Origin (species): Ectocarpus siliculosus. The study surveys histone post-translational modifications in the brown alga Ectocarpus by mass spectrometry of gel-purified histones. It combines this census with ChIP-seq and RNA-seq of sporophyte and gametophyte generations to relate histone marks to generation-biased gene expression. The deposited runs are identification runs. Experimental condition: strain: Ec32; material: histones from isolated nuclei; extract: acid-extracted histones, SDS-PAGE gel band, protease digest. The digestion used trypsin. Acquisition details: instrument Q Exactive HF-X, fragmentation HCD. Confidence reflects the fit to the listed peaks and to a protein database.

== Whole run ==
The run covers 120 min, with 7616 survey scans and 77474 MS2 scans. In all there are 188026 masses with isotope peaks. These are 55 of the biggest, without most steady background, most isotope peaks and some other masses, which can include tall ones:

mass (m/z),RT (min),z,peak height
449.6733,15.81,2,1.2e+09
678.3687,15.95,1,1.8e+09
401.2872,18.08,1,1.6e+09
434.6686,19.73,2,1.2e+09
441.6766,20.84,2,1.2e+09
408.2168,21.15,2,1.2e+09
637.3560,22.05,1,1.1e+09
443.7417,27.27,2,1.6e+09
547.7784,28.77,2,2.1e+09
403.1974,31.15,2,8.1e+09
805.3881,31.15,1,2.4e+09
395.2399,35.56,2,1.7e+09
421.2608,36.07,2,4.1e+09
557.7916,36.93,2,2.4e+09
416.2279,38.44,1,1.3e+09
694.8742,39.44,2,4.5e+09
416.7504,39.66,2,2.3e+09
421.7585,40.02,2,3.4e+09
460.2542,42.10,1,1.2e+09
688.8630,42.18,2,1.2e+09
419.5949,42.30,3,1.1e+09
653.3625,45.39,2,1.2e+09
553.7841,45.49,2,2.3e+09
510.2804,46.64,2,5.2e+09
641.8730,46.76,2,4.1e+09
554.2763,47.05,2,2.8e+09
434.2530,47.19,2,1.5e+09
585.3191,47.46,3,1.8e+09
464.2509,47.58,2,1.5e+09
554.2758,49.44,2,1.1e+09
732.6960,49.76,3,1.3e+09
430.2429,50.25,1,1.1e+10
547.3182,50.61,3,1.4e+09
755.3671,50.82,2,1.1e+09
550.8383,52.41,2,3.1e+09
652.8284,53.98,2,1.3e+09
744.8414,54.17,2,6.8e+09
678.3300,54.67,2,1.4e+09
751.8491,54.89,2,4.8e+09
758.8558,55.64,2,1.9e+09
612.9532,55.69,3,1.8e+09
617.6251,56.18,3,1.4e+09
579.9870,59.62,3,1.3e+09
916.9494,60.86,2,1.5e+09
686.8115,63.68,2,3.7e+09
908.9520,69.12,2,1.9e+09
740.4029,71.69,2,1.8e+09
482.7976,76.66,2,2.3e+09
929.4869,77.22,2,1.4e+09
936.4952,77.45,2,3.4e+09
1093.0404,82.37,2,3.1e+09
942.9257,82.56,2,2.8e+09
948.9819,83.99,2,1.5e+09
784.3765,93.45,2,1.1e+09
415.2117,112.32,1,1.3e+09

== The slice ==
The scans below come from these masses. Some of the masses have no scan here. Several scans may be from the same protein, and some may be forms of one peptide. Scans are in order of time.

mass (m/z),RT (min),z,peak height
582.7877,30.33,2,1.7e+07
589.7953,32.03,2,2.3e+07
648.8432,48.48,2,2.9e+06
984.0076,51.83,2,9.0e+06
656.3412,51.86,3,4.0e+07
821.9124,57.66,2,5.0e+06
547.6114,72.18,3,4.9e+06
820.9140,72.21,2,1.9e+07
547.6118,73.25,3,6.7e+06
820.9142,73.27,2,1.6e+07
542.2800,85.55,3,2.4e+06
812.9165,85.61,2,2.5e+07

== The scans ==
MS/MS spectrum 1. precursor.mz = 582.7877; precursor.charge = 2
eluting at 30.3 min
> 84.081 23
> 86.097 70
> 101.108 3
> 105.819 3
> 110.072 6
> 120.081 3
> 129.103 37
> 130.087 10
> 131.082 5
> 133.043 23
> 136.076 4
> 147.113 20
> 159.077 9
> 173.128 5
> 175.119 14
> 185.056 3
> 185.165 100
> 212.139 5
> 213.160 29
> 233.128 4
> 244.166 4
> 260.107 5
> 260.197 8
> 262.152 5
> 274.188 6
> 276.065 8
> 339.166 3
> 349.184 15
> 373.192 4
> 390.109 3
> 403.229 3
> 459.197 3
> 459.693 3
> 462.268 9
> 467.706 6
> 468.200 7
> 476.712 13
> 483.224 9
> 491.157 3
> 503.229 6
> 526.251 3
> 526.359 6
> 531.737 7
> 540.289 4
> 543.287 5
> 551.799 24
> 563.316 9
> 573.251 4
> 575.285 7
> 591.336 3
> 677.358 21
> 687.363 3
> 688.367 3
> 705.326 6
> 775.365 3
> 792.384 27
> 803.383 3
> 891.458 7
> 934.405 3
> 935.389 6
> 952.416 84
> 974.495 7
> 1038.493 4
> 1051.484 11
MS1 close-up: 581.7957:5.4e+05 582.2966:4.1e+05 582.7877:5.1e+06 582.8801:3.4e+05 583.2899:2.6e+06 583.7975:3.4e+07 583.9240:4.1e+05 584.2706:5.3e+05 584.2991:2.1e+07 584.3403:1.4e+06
Fragment assignments: 86.097 imm. L/I | 133.043 imm. C(cam) | 175.119 y1 | 185.165 a2 | 213.160 b2 | 260.107 internal VC(+57.02) | 262.152 y2 | 276.065 internal C(+57.02)D | 349.184 y3 | 373.192 b3 | 390.109 internal C(+57.02)DN | 462.268 y4 | 467.706 y8-H2O^2 | 468.200 y8-NH3^2 | 476.712 y8^2 | 491.157 internal C(+57.02)DNT | 526.251 y9^2 | 563.316 y5 | 677.358 y6 | 775.365 y7-NH3 | 792.384 y7 | 934.405 y8-H2O | 935.389 y8-NH3 | 952.416 y8 | 1051.484 y9
Sequences that fit:
1) IVC(+57.02)DNTLSSR, probability 99%

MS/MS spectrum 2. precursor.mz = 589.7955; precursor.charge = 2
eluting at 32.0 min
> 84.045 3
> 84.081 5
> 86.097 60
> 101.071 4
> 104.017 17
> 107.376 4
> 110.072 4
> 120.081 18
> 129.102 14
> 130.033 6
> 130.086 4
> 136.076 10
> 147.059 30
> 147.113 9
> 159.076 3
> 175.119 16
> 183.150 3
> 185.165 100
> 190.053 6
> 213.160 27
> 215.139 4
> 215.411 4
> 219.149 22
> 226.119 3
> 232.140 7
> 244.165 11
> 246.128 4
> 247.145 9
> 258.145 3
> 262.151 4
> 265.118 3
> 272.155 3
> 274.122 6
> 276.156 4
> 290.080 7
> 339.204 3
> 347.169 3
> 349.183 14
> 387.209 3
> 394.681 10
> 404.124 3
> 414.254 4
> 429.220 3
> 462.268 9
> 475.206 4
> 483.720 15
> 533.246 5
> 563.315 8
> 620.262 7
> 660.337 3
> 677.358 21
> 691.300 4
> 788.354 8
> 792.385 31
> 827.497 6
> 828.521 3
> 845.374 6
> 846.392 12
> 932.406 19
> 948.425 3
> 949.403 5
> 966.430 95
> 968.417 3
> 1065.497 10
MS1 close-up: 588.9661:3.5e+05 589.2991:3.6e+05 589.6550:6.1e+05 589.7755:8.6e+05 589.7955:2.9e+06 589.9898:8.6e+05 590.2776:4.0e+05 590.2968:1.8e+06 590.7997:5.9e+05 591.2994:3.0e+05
Relative to scan 1, the neutral mass is about 14.02 Da heavier. The peaks in common include scan 1's b2, y1, y2, y3, y4, y5, y6 and y7. Moved by the same mass, divided by the ion's charge: scan 1's b3 to 387.209, y8 to 966.430, y8^2 to 483.720, y9 to 1065.497.
Fragment assignments: 86.097 imm. L/I | 175.119 y1 | 185.165 a2 | 213.160 b2 | 215.139 internal TL | 246.128 internal VC(+71.04)-CO | 262.151 y2 | 274.122 internal VC(+71.04) | 290.080 internal C(+71.04)D | 349.183 y3 | 387.209 b3 | 404.124 internal C(+71.04)DN | 462.268 y4 | 475.206 y8-NH3^2 | 483.720 y8^2 | 563.315 y5 | 660.337 y6-NH3 | 677.358 y6 | 792.385 y7 | 948.425 y8-H2O | 949.403 y8-NH3 | 966.430 y8 | 1065.497 y9
Sequences that fit:
1) IVC(+71.04)DNTLSSR, probability 90%

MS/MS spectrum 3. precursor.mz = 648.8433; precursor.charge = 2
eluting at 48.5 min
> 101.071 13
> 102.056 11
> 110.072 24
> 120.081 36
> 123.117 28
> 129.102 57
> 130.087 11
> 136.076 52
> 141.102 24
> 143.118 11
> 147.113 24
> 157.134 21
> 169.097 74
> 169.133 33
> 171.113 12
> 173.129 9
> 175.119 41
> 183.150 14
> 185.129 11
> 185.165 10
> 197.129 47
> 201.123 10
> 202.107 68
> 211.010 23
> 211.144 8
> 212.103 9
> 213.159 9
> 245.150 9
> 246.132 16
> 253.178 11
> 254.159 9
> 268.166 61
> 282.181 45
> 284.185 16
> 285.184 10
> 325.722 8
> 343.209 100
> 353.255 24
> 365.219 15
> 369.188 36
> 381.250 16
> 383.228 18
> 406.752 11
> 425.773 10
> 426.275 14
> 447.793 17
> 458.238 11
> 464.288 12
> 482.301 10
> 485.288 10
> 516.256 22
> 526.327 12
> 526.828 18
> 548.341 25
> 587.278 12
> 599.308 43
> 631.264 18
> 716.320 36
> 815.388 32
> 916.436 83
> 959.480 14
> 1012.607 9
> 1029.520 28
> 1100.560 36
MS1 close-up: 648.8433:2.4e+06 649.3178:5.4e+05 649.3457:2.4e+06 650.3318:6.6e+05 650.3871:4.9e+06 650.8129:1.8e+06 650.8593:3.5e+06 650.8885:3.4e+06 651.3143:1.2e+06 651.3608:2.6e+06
Fragment assignments: 102.056 imm. E | 169.133 a2 | 175.119 y1 | 197.129 b2 | 268.166 b3 | 282.181 internal PAI | 343.209 y3 | 353.255 a4 | 381.250 b4 | 383.228 internal PAIT | 458.238 y4 | 464.288 b5-H2O | 482.301 b5 | 587.278 y5 | 599.308 y11^2 | 716.320 y6 | 815.388 y7 | 916.436 y8 | 1029.520 y9 | 1100.560 y10
Sequences that fit:
1) VPAITVEEDPAR, probability 99%

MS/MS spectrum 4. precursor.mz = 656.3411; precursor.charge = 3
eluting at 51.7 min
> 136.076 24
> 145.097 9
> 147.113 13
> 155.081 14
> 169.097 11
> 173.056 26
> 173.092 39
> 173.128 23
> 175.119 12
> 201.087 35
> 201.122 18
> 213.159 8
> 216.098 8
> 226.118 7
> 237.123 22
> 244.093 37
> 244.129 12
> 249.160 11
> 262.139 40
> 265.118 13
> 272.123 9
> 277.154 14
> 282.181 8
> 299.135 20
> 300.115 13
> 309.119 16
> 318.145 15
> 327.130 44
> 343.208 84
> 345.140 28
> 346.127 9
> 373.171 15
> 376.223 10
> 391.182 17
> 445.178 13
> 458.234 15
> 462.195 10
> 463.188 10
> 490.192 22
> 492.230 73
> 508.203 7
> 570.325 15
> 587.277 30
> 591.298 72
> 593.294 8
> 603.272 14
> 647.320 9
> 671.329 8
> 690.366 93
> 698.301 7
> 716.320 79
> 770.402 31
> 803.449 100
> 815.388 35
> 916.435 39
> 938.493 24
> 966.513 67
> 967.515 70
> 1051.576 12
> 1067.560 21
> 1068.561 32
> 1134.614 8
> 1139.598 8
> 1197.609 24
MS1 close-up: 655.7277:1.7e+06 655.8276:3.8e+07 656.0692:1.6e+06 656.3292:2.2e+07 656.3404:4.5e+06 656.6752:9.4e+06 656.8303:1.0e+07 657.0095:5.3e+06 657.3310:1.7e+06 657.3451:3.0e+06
Compared with scan 3, the neutral mass is about 670.33 Da heavier. Shared peaks include that scan's y1, y3, y4, y5, y6, y7 and y8. Shifted by that mass: that scan's b3 to 938.493 (b10 here), b4 to 1051.576 (b11 here).
Fragment assignments: 173.092 a2 | 175.119 y1 | 201.087 b2 | 244.129 a3 | 272.123 b3 | 282.181 internal PAI | 343.208 y3 | 458.234 y4 | 587.277 y5 | 671.329 b7 | 716.320 y6 | 770.402 b8 | 815.388 y7 | 916.435 y8 | 938.493 b10 | 1051.576 b11 | 1134.614 b12-H2O | 1197.609 y11
Sequences that fit:
1) AEAGVDKVPAITVEEDPAR, probability 99%
Further peaks fit a co-eluting peptide: GDATYLVVTEDK, charge 2, m/z 655.83; its peaks: 147.113 y1 | 173.056 b2 | 244.093 b3 | 262.139 y2 | 345.140 b4 | 391.182 y3 | 492.230 y4 | 508.203 b5 | 591.298 y5 | 690.366 y6 | 803.449 y7 | 966.513 y8 | 1067.560 y9

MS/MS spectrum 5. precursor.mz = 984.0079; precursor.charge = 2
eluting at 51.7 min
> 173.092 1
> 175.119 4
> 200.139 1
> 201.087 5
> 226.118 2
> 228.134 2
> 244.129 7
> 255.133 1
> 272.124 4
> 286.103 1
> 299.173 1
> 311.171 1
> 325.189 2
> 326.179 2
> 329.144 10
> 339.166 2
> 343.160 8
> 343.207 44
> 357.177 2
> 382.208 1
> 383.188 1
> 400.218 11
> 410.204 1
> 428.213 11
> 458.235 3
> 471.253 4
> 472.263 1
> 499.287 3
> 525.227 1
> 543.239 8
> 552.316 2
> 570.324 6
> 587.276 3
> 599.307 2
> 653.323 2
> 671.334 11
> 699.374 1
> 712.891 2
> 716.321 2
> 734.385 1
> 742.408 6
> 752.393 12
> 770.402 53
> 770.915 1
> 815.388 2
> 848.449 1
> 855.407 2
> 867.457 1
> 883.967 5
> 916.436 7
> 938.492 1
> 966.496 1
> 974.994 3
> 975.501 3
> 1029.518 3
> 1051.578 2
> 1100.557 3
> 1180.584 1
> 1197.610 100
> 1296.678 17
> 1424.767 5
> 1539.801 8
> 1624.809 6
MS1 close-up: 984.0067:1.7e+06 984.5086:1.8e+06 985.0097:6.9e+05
The same neutral mass as scan 4, at another charge and at about the same time. Shared peaks include that scan's y1, y3, y4, y5, y6, y7, y8 and y11.
Fragment assignments: 173.092 a2 | 175.119 y1 | 201.087 b2 | 228.134 internal AGV | 244.129 a3 | 272.124 b3 | 326.179 y3-NH3 | 329.144 b4 | 343.160 internal AGVD | 343.207 y3 | 357.177 internal EAGV | 400.218 a5 | 410.204 b5-H2O | 428.213 b5 | 458.235 y4 | 525.227 b6-H2O | 543.239 b6 | 587.276 y5 | 599.307 y11^2 | 653.323 b7-H2O | 671.334 b7 | 712.891 y13^2 | 716.321 y6 | 742.408 a8 | 752.393 b8-H2O | 770.402 b8 | 815.388 y7 | 848.449 y16^2 | 867.457 b9 | 883.967 y17^2 | 916.436 y8 | 938.492 b10 | 974.994 prec-H2O^2 | 975.501 prec-NH3^2 | 1029.518 y9 | 1051.578 b11 | 1100.557 y10 | 1180.584 y11-NH3 | 1197.610 y11 | 1296.678 y12 | 1424.767 y13 | 1539.801 y14 | 1624.809 b16
Sequences that fit:
1) AEAGVDKVPAITVEEDPAR, probability 99%

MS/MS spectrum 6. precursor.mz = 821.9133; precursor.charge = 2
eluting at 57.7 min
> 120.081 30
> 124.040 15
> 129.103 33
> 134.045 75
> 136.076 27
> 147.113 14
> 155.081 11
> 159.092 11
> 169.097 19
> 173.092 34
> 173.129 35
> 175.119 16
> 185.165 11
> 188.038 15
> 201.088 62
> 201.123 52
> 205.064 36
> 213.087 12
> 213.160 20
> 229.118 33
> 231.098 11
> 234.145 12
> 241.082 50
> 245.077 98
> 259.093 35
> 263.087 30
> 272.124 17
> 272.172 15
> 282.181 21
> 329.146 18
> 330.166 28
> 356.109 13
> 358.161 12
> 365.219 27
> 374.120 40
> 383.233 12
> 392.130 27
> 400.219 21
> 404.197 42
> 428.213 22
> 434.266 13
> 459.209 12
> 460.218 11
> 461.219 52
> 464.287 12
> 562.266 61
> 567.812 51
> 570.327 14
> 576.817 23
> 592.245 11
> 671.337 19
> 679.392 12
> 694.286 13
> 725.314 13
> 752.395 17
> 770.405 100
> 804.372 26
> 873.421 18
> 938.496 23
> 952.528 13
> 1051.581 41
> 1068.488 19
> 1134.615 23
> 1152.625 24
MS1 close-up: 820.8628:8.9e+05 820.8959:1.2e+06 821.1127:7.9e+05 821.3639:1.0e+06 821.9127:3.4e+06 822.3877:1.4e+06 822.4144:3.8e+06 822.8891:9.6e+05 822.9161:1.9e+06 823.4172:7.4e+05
Compared with scan 5, this peptide measures about 324.19 Da lighter. Shared peaks include scan 5's b2, b3, b4, b5, b7, b8, b10 and b11. Shifted by that mass: scan 5's y4 to 134.045 (y1 here), y5 to 263.087 (y2 here), y6 to 392.130 (y3 here), y8 to 592.245 (y5 here), y11 to 873.421 (y8 here).
Fragment assignments: 134.045 y1 | 169.097 internal PA | 173.092 a2 | 173.129 internal TV-CO | 201.088 b2 | 201.123 internal TV | 229.118 internal VE | 231.098 internal EE-CO | 241.082 internal EE-H2O | 245.077 y2-H2O | 259.093 internal EE | 263.087 y2 | 272.124 b3 | 282.181 internal PAI | 329.146 b4 | 330.166 internal TVE | 358.161 internal VEE | 374.120 y3-H2O | 392.130 y3 | 400.219 a5 | 428.213 b5 | 459.209 internal TVEE | 567.812 b12-H2O^2 | 576.817 b12^2 | 592.245 y5 | 671.337 b7 | 752.395 b8-H2O | 770.405 b8 | 873.421 y8 | 938.496 b10 | 1051.581 b11 | 1134.615 b12-H2O | 1152.625 b12
Sequences that fit:
1) AEAGVDKVPAITVEED, probability 99%

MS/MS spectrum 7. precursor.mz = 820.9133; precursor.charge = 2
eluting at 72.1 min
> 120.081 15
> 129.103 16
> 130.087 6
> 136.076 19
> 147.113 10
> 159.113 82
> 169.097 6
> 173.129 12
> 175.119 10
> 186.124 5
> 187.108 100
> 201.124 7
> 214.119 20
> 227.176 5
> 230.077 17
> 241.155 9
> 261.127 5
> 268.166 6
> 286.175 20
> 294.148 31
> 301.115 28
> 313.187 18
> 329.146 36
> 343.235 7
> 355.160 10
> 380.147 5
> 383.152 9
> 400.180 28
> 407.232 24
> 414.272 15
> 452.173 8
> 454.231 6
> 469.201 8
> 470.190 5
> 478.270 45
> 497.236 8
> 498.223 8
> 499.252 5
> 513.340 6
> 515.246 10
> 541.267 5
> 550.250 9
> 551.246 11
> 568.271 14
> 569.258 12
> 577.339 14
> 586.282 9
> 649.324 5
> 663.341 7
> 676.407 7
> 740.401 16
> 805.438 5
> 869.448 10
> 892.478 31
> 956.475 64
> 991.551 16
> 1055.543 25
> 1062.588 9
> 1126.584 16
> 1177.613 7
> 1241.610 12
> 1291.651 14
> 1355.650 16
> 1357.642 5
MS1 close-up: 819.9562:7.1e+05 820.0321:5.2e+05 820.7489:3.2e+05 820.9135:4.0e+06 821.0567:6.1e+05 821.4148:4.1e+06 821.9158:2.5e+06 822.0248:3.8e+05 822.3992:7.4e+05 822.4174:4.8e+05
Fragment assignments: 129.103 y1-H2O | 130.087 y1-NH3 | 136.076 imm. Y | 147.113 y1 | 159.113 a2 | 169.097 b2-H2O | 186.124 internal VN-CO | 187.108 b2 | 214.119 internal VN | 230.077 internal ND | 261.127 internal LM(+15.99) | 268.166 b3-H2O | 286.175 b3 | 294.148 y2 | 301.115 internal NDA | 313.187 internal VVN | 329.146 internal VND | 343.235 y3-CH4SO | 380.147 internal SEY | 400.180 internal VNDA | 407.232 y3 | 414.272 y4-CH4SO | 478.270 y4 | 497.236 b5-H2O | 498.223 b5-NH3 | 513.340 y5-CH4SO | 515.246 b5 | 568.271 b6-H2O | 569.258 b6-NH3 | 577.339 y5 | 586.282 b6 | 676.407 y6-CH4SO | 740.401 y6 | 869.448 y7 | 892.478 y8-CH4SO | 956.475 y8 | 991.551 y9-CH4SO | 1055.543 y9 | 1062.588 y10-CH4SO | 1126.584 y10 | 1177.613 y11-CH4SO | 1241.610 y11 | 1291.651 y12-CH4SO | 1355.650 y12
Sequences that fit:
1) SVVNDAVSEYVALM(+15.99)K, probability 99%

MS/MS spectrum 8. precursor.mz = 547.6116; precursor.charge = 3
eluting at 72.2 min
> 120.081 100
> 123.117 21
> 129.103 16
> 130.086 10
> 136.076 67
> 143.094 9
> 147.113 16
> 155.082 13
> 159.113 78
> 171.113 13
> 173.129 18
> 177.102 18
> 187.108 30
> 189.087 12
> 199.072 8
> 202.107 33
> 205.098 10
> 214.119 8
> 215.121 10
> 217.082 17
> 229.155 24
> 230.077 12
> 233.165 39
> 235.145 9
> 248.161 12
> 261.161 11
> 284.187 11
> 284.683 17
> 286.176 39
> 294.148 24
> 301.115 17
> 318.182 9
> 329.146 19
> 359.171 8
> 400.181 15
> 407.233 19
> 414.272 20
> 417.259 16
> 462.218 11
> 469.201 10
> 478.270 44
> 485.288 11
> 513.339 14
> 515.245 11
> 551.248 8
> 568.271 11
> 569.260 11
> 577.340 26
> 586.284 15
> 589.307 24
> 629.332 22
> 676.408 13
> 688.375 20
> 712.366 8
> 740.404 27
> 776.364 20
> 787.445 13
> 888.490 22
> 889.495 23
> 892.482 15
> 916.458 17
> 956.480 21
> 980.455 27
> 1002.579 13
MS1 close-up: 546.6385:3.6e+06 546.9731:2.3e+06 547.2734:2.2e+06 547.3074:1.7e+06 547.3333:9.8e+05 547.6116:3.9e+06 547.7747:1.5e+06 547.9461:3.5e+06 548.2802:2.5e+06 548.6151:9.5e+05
Same neutral mass as scan 7, in a different charge state and at about the same time. Shared peaks include scan 7's b6, y1, y2, y3, y4, y5, y6 and y8.
Fragment assignments: 129.103 y1-H2O | 130.086 y1-NH3 | 136.076 imm. Y | 147.113 y1 | 159.113 a2 | 187.108 b2 | 286.176 b3 | 294.148 y2 | 301.115 internal NDA | 329.146 internal VND | 400.181 internal VNDA | 407.233 y3 | 414.272 y4-CH4SO | 478.270 y4 | 513.339 y5-CH4SO | 515.245 b5 | 568.271 b6-H2O | 569.260 b6-NH3 | 577.340 y5 | 586.284 b6 | 676.408 y6-CH4SO | 740.404 y6 | 892.482 y8-CH4SO | 956.480 y8
Sequences that fit:
1) SVVNDAVSEYVALM(+15.99)K, probability 99%
Further peaks fit a co-eluting peptide: IFGFTALTVVGDGKGR, charge 3, m/z 546.64; its peaks: 261.161 b2 | 318.182 b3 | 417.259 y4 | 589.307 y6 | 688.375 y7 | 787.445 y8 | 888.490 y9

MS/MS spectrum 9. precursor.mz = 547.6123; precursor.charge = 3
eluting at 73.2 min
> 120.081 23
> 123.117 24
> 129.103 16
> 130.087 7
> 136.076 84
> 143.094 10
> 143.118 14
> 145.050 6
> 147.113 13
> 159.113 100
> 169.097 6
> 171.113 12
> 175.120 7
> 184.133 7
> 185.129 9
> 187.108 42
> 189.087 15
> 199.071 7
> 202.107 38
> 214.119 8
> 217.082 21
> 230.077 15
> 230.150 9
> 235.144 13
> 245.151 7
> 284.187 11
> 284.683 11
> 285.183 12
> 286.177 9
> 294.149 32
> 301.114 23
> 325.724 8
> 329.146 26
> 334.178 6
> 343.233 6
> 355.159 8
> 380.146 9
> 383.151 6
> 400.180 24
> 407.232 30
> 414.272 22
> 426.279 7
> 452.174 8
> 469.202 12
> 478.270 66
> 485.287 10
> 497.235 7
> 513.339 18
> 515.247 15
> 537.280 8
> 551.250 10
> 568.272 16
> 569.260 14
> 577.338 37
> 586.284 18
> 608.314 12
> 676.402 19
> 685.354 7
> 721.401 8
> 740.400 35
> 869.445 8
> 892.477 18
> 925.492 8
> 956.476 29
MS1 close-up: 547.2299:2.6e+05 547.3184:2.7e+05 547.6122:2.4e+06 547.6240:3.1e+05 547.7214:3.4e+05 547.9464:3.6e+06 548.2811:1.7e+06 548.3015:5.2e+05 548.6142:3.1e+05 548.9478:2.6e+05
Same precursor as scan 8. Shared peaks include scan 8's b6, y1, y2, y3, y4, y5, y6 and y8.
Fragment assignments: 129.103 y1-H2O | 130.087 y1-NH3 | 136.076 imm. Y | 143.118 internal AV-CO | 147.113 y1 | 159.113 a2 | 169.097 b2-H2O | 171.113 internal AV | 185.129 internal AL | 187.108 b2 | 189.087 internal SE-CO | 199.071 internal SE-H2O | 214.119 internal VN | 217.082 internal SE | 230.077 internal ND | 230.150 y2-CH4SO | 286.177 b3 | 294.149 y2 | 301.114 internal NDA | 329.146 internal VND | 334.178 internal YVA | 343.233 y3-CH4SO | 380.146 internal SEY | 400.180 internal VNDA | 407.232 y3 | 414.272 y4-CH4SO | 478.270 y4 | 497.235 b5-H2O | 513.339 y5-CH4SO | 515.247 b5 | 568.272 b6-H2O | 569.260 b6-NH3 | 577.338 y5 | 586.284 b6 | 676.402 y6-CH4SO | 685.354 b7 | 740.400 y6 | 869.445 y7 | 892.477 y8-CH4SO | 956.476 y8
Sequences that fit:
1) SVVNDAVSEYVALM(+15.99)K, probability 99%

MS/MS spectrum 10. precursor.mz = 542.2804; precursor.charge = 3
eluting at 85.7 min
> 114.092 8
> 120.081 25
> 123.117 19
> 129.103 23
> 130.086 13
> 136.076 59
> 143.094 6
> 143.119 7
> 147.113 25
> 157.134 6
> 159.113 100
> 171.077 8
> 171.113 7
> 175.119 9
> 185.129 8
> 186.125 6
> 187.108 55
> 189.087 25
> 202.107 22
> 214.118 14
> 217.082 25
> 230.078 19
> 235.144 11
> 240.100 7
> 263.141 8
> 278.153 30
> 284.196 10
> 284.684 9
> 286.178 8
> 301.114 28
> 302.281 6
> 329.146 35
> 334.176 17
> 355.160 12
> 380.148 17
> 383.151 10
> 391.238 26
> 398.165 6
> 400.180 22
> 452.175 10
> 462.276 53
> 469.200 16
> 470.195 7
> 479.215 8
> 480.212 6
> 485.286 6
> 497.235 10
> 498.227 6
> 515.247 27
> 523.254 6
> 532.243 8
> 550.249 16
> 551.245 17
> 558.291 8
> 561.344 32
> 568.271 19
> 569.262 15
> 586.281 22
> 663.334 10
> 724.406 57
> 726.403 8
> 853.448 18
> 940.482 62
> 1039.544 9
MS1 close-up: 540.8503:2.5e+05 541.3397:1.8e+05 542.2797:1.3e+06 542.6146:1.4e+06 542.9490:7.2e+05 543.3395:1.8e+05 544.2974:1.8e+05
Compared with scan 7, the neutral mass is about 15.99 Da lighter. Shared peaks include that scan's b2, b3, b5, b6 and y1. Shifted by that mass: scan 7's y2 to 278.153, y3 to 391.238, y4 to 462.276, y5 to 561.344, y6 to 724.406.
Fragment assignments: 129.103 y1-H2O | 130.086 y1-NH3 | 136.076 imm. Y | 143.119 internal AV-CO | 147.113 y1 | 157.134 internal AL-CO | 159.113 a2 | 171.113 internal AV | 185.129 internal AL | 186.125 internal VN-CO | 187.108 b2 | 189.087 internal SE-CO | 214.118 internal VN | 217.082 internal SE | 230.078 internal ND | 235.144 internal YV-CO | 263.141 internal YV | 278.153 y2 | 284.196 internal VAL | 286.178 b3 | 301.114 internal NDA | 329.146 internal VND | 334.176 internal YVA | 380.148 internal SEY | 391.238 y3 | 400.180 internal VNDA | 462.276 y4 | 479.215 internal VSEY | 497.235 b5-H2O | 515.247 b5 | 558.291 a6 | 561.344 y5 | 568.271 b6-H2O | 569.262 b6-NH3 | 586.281 b6 | 724.406 y6 | 853.448 y7 | 940.482 y8 | 1039.544 y9
Sequences that fit:
1) SVVNDAVSEYVALMK, probability 99%

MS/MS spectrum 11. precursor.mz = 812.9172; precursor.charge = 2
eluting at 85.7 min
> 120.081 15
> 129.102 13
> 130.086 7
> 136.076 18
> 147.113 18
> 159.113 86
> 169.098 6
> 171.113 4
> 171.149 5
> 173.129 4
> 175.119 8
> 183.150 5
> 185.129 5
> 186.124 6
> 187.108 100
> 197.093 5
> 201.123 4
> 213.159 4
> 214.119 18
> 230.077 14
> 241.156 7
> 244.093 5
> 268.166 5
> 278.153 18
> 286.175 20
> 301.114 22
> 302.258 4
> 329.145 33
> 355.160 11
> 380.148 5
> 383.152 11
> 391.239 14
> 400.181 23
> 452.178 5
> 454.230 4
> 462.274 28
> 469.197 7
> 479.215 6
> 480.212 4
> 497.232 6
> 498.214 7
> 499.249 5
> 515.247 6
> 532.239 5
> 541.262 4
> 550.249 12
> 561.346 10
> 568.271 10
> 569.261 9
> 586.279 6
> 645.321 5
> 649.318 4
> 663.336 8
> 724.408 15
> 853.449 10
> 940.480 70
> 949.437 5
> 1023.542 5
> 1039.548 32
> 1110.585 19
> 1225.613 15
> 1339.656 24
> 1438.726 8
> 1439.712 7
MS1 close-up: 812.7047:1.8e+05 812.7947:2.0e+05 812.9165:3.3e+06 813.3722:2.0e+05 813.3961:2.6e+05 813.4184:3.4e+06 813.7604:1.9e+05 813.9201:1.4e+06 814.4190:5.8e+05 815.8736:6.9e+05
Same neutral mass as scan 10, at another charge and at about the same time. Recurring here: scan 10's y2, y3, y4, y5, y6, y7, y8 and y9.
Fragment assignments: 129.102 y1-H2O | 130.086 y1-NH3 | 136.076 imm. Y | 147.113 y1 | 159.113 a2 | 169.098 b2-H2O | 171.113 internal AV | 185.129 internal AL | 186.124 internal VN-CO | 187.108 b2 | 214.119 internal VN | 230.077 internal ND | 268.166 b3-H2O | 278.153 y2 | 286.175 b3 | 301.114 internal NDA | 329.145 internal VND | 380.148 internal SEY | 391.239 y3 | 400.181 internal VNDA | 462.274 y4 | 479.215 internal VSEY | 497.232 b5-H2O | 515.247 b5 | 561.346 y5 | 568.271 b6-H2O | 569.261 b6-NH3 | 586.279 b6 | 724.408 y6 | 853.449 y7 | 940.480 y8 | 1039.548 y9 | 1110.585 y10 | 1225.613 y11 | 1339.656 y12 | 1438.726 y13
Sequences that fit:
1) SVVNDAVSEYVALMK, probability 99%

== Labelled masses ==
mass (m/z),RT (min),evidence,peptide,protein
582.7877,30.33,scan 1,IVC(+57.02)DNTLSSR,Uncharacterized protein (D8LR53)
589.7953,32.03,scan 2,IVC(+71.04)DNTLSSR,Uncharacterized protein (D8LR53)
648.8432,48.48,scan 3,VPAITVEEDPAR,Uncharacterized protein (D8LR53)
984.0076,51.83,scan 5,AEAGVDKVPAITVEEDPAR,Uncharacterized protein (D8LR53)
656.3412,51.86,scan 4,AEAGVDKVPAITVEEDPAR,Uncharacterized protein (D8LR53)
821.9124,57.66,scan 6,AEAGVDKVPAITVEED,Uncharacterized protein (D8LR53)
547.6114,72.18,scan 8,SVVNDAVSEYVALM(+15.99)K,Uncharacterized protein (D8LR53)
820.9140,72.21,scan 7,SVVNDAVSEYVALM(+15.99)K,Uncharacterized protein (D8LR53)
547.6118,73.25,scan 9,SVVNDAVSEYVALM(+15.99)K,Uncharacterized protein (D8LR53)
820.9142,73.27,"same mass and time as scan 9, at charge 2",SVVNDAVSEYVALM(+15.99)K,Uncharacterized protein (D8LR53)
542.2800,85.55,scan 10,SVVNDAVSEYVALMK,Uncharacterized protein (D8LR53)
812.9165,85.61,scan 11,SVVNDAVSEYVALMK,Uncharacterized protein (D8LR53)

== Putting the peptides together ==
- Scans 1, 2, 3, 4, 5, 6, 7, 8, 9, 10 and 11: 5 peptides of Uncharacterized protein (Esi_0062_0090, D8LR53). These scans cover residues 142-175 and 194-203 of its 223 residues.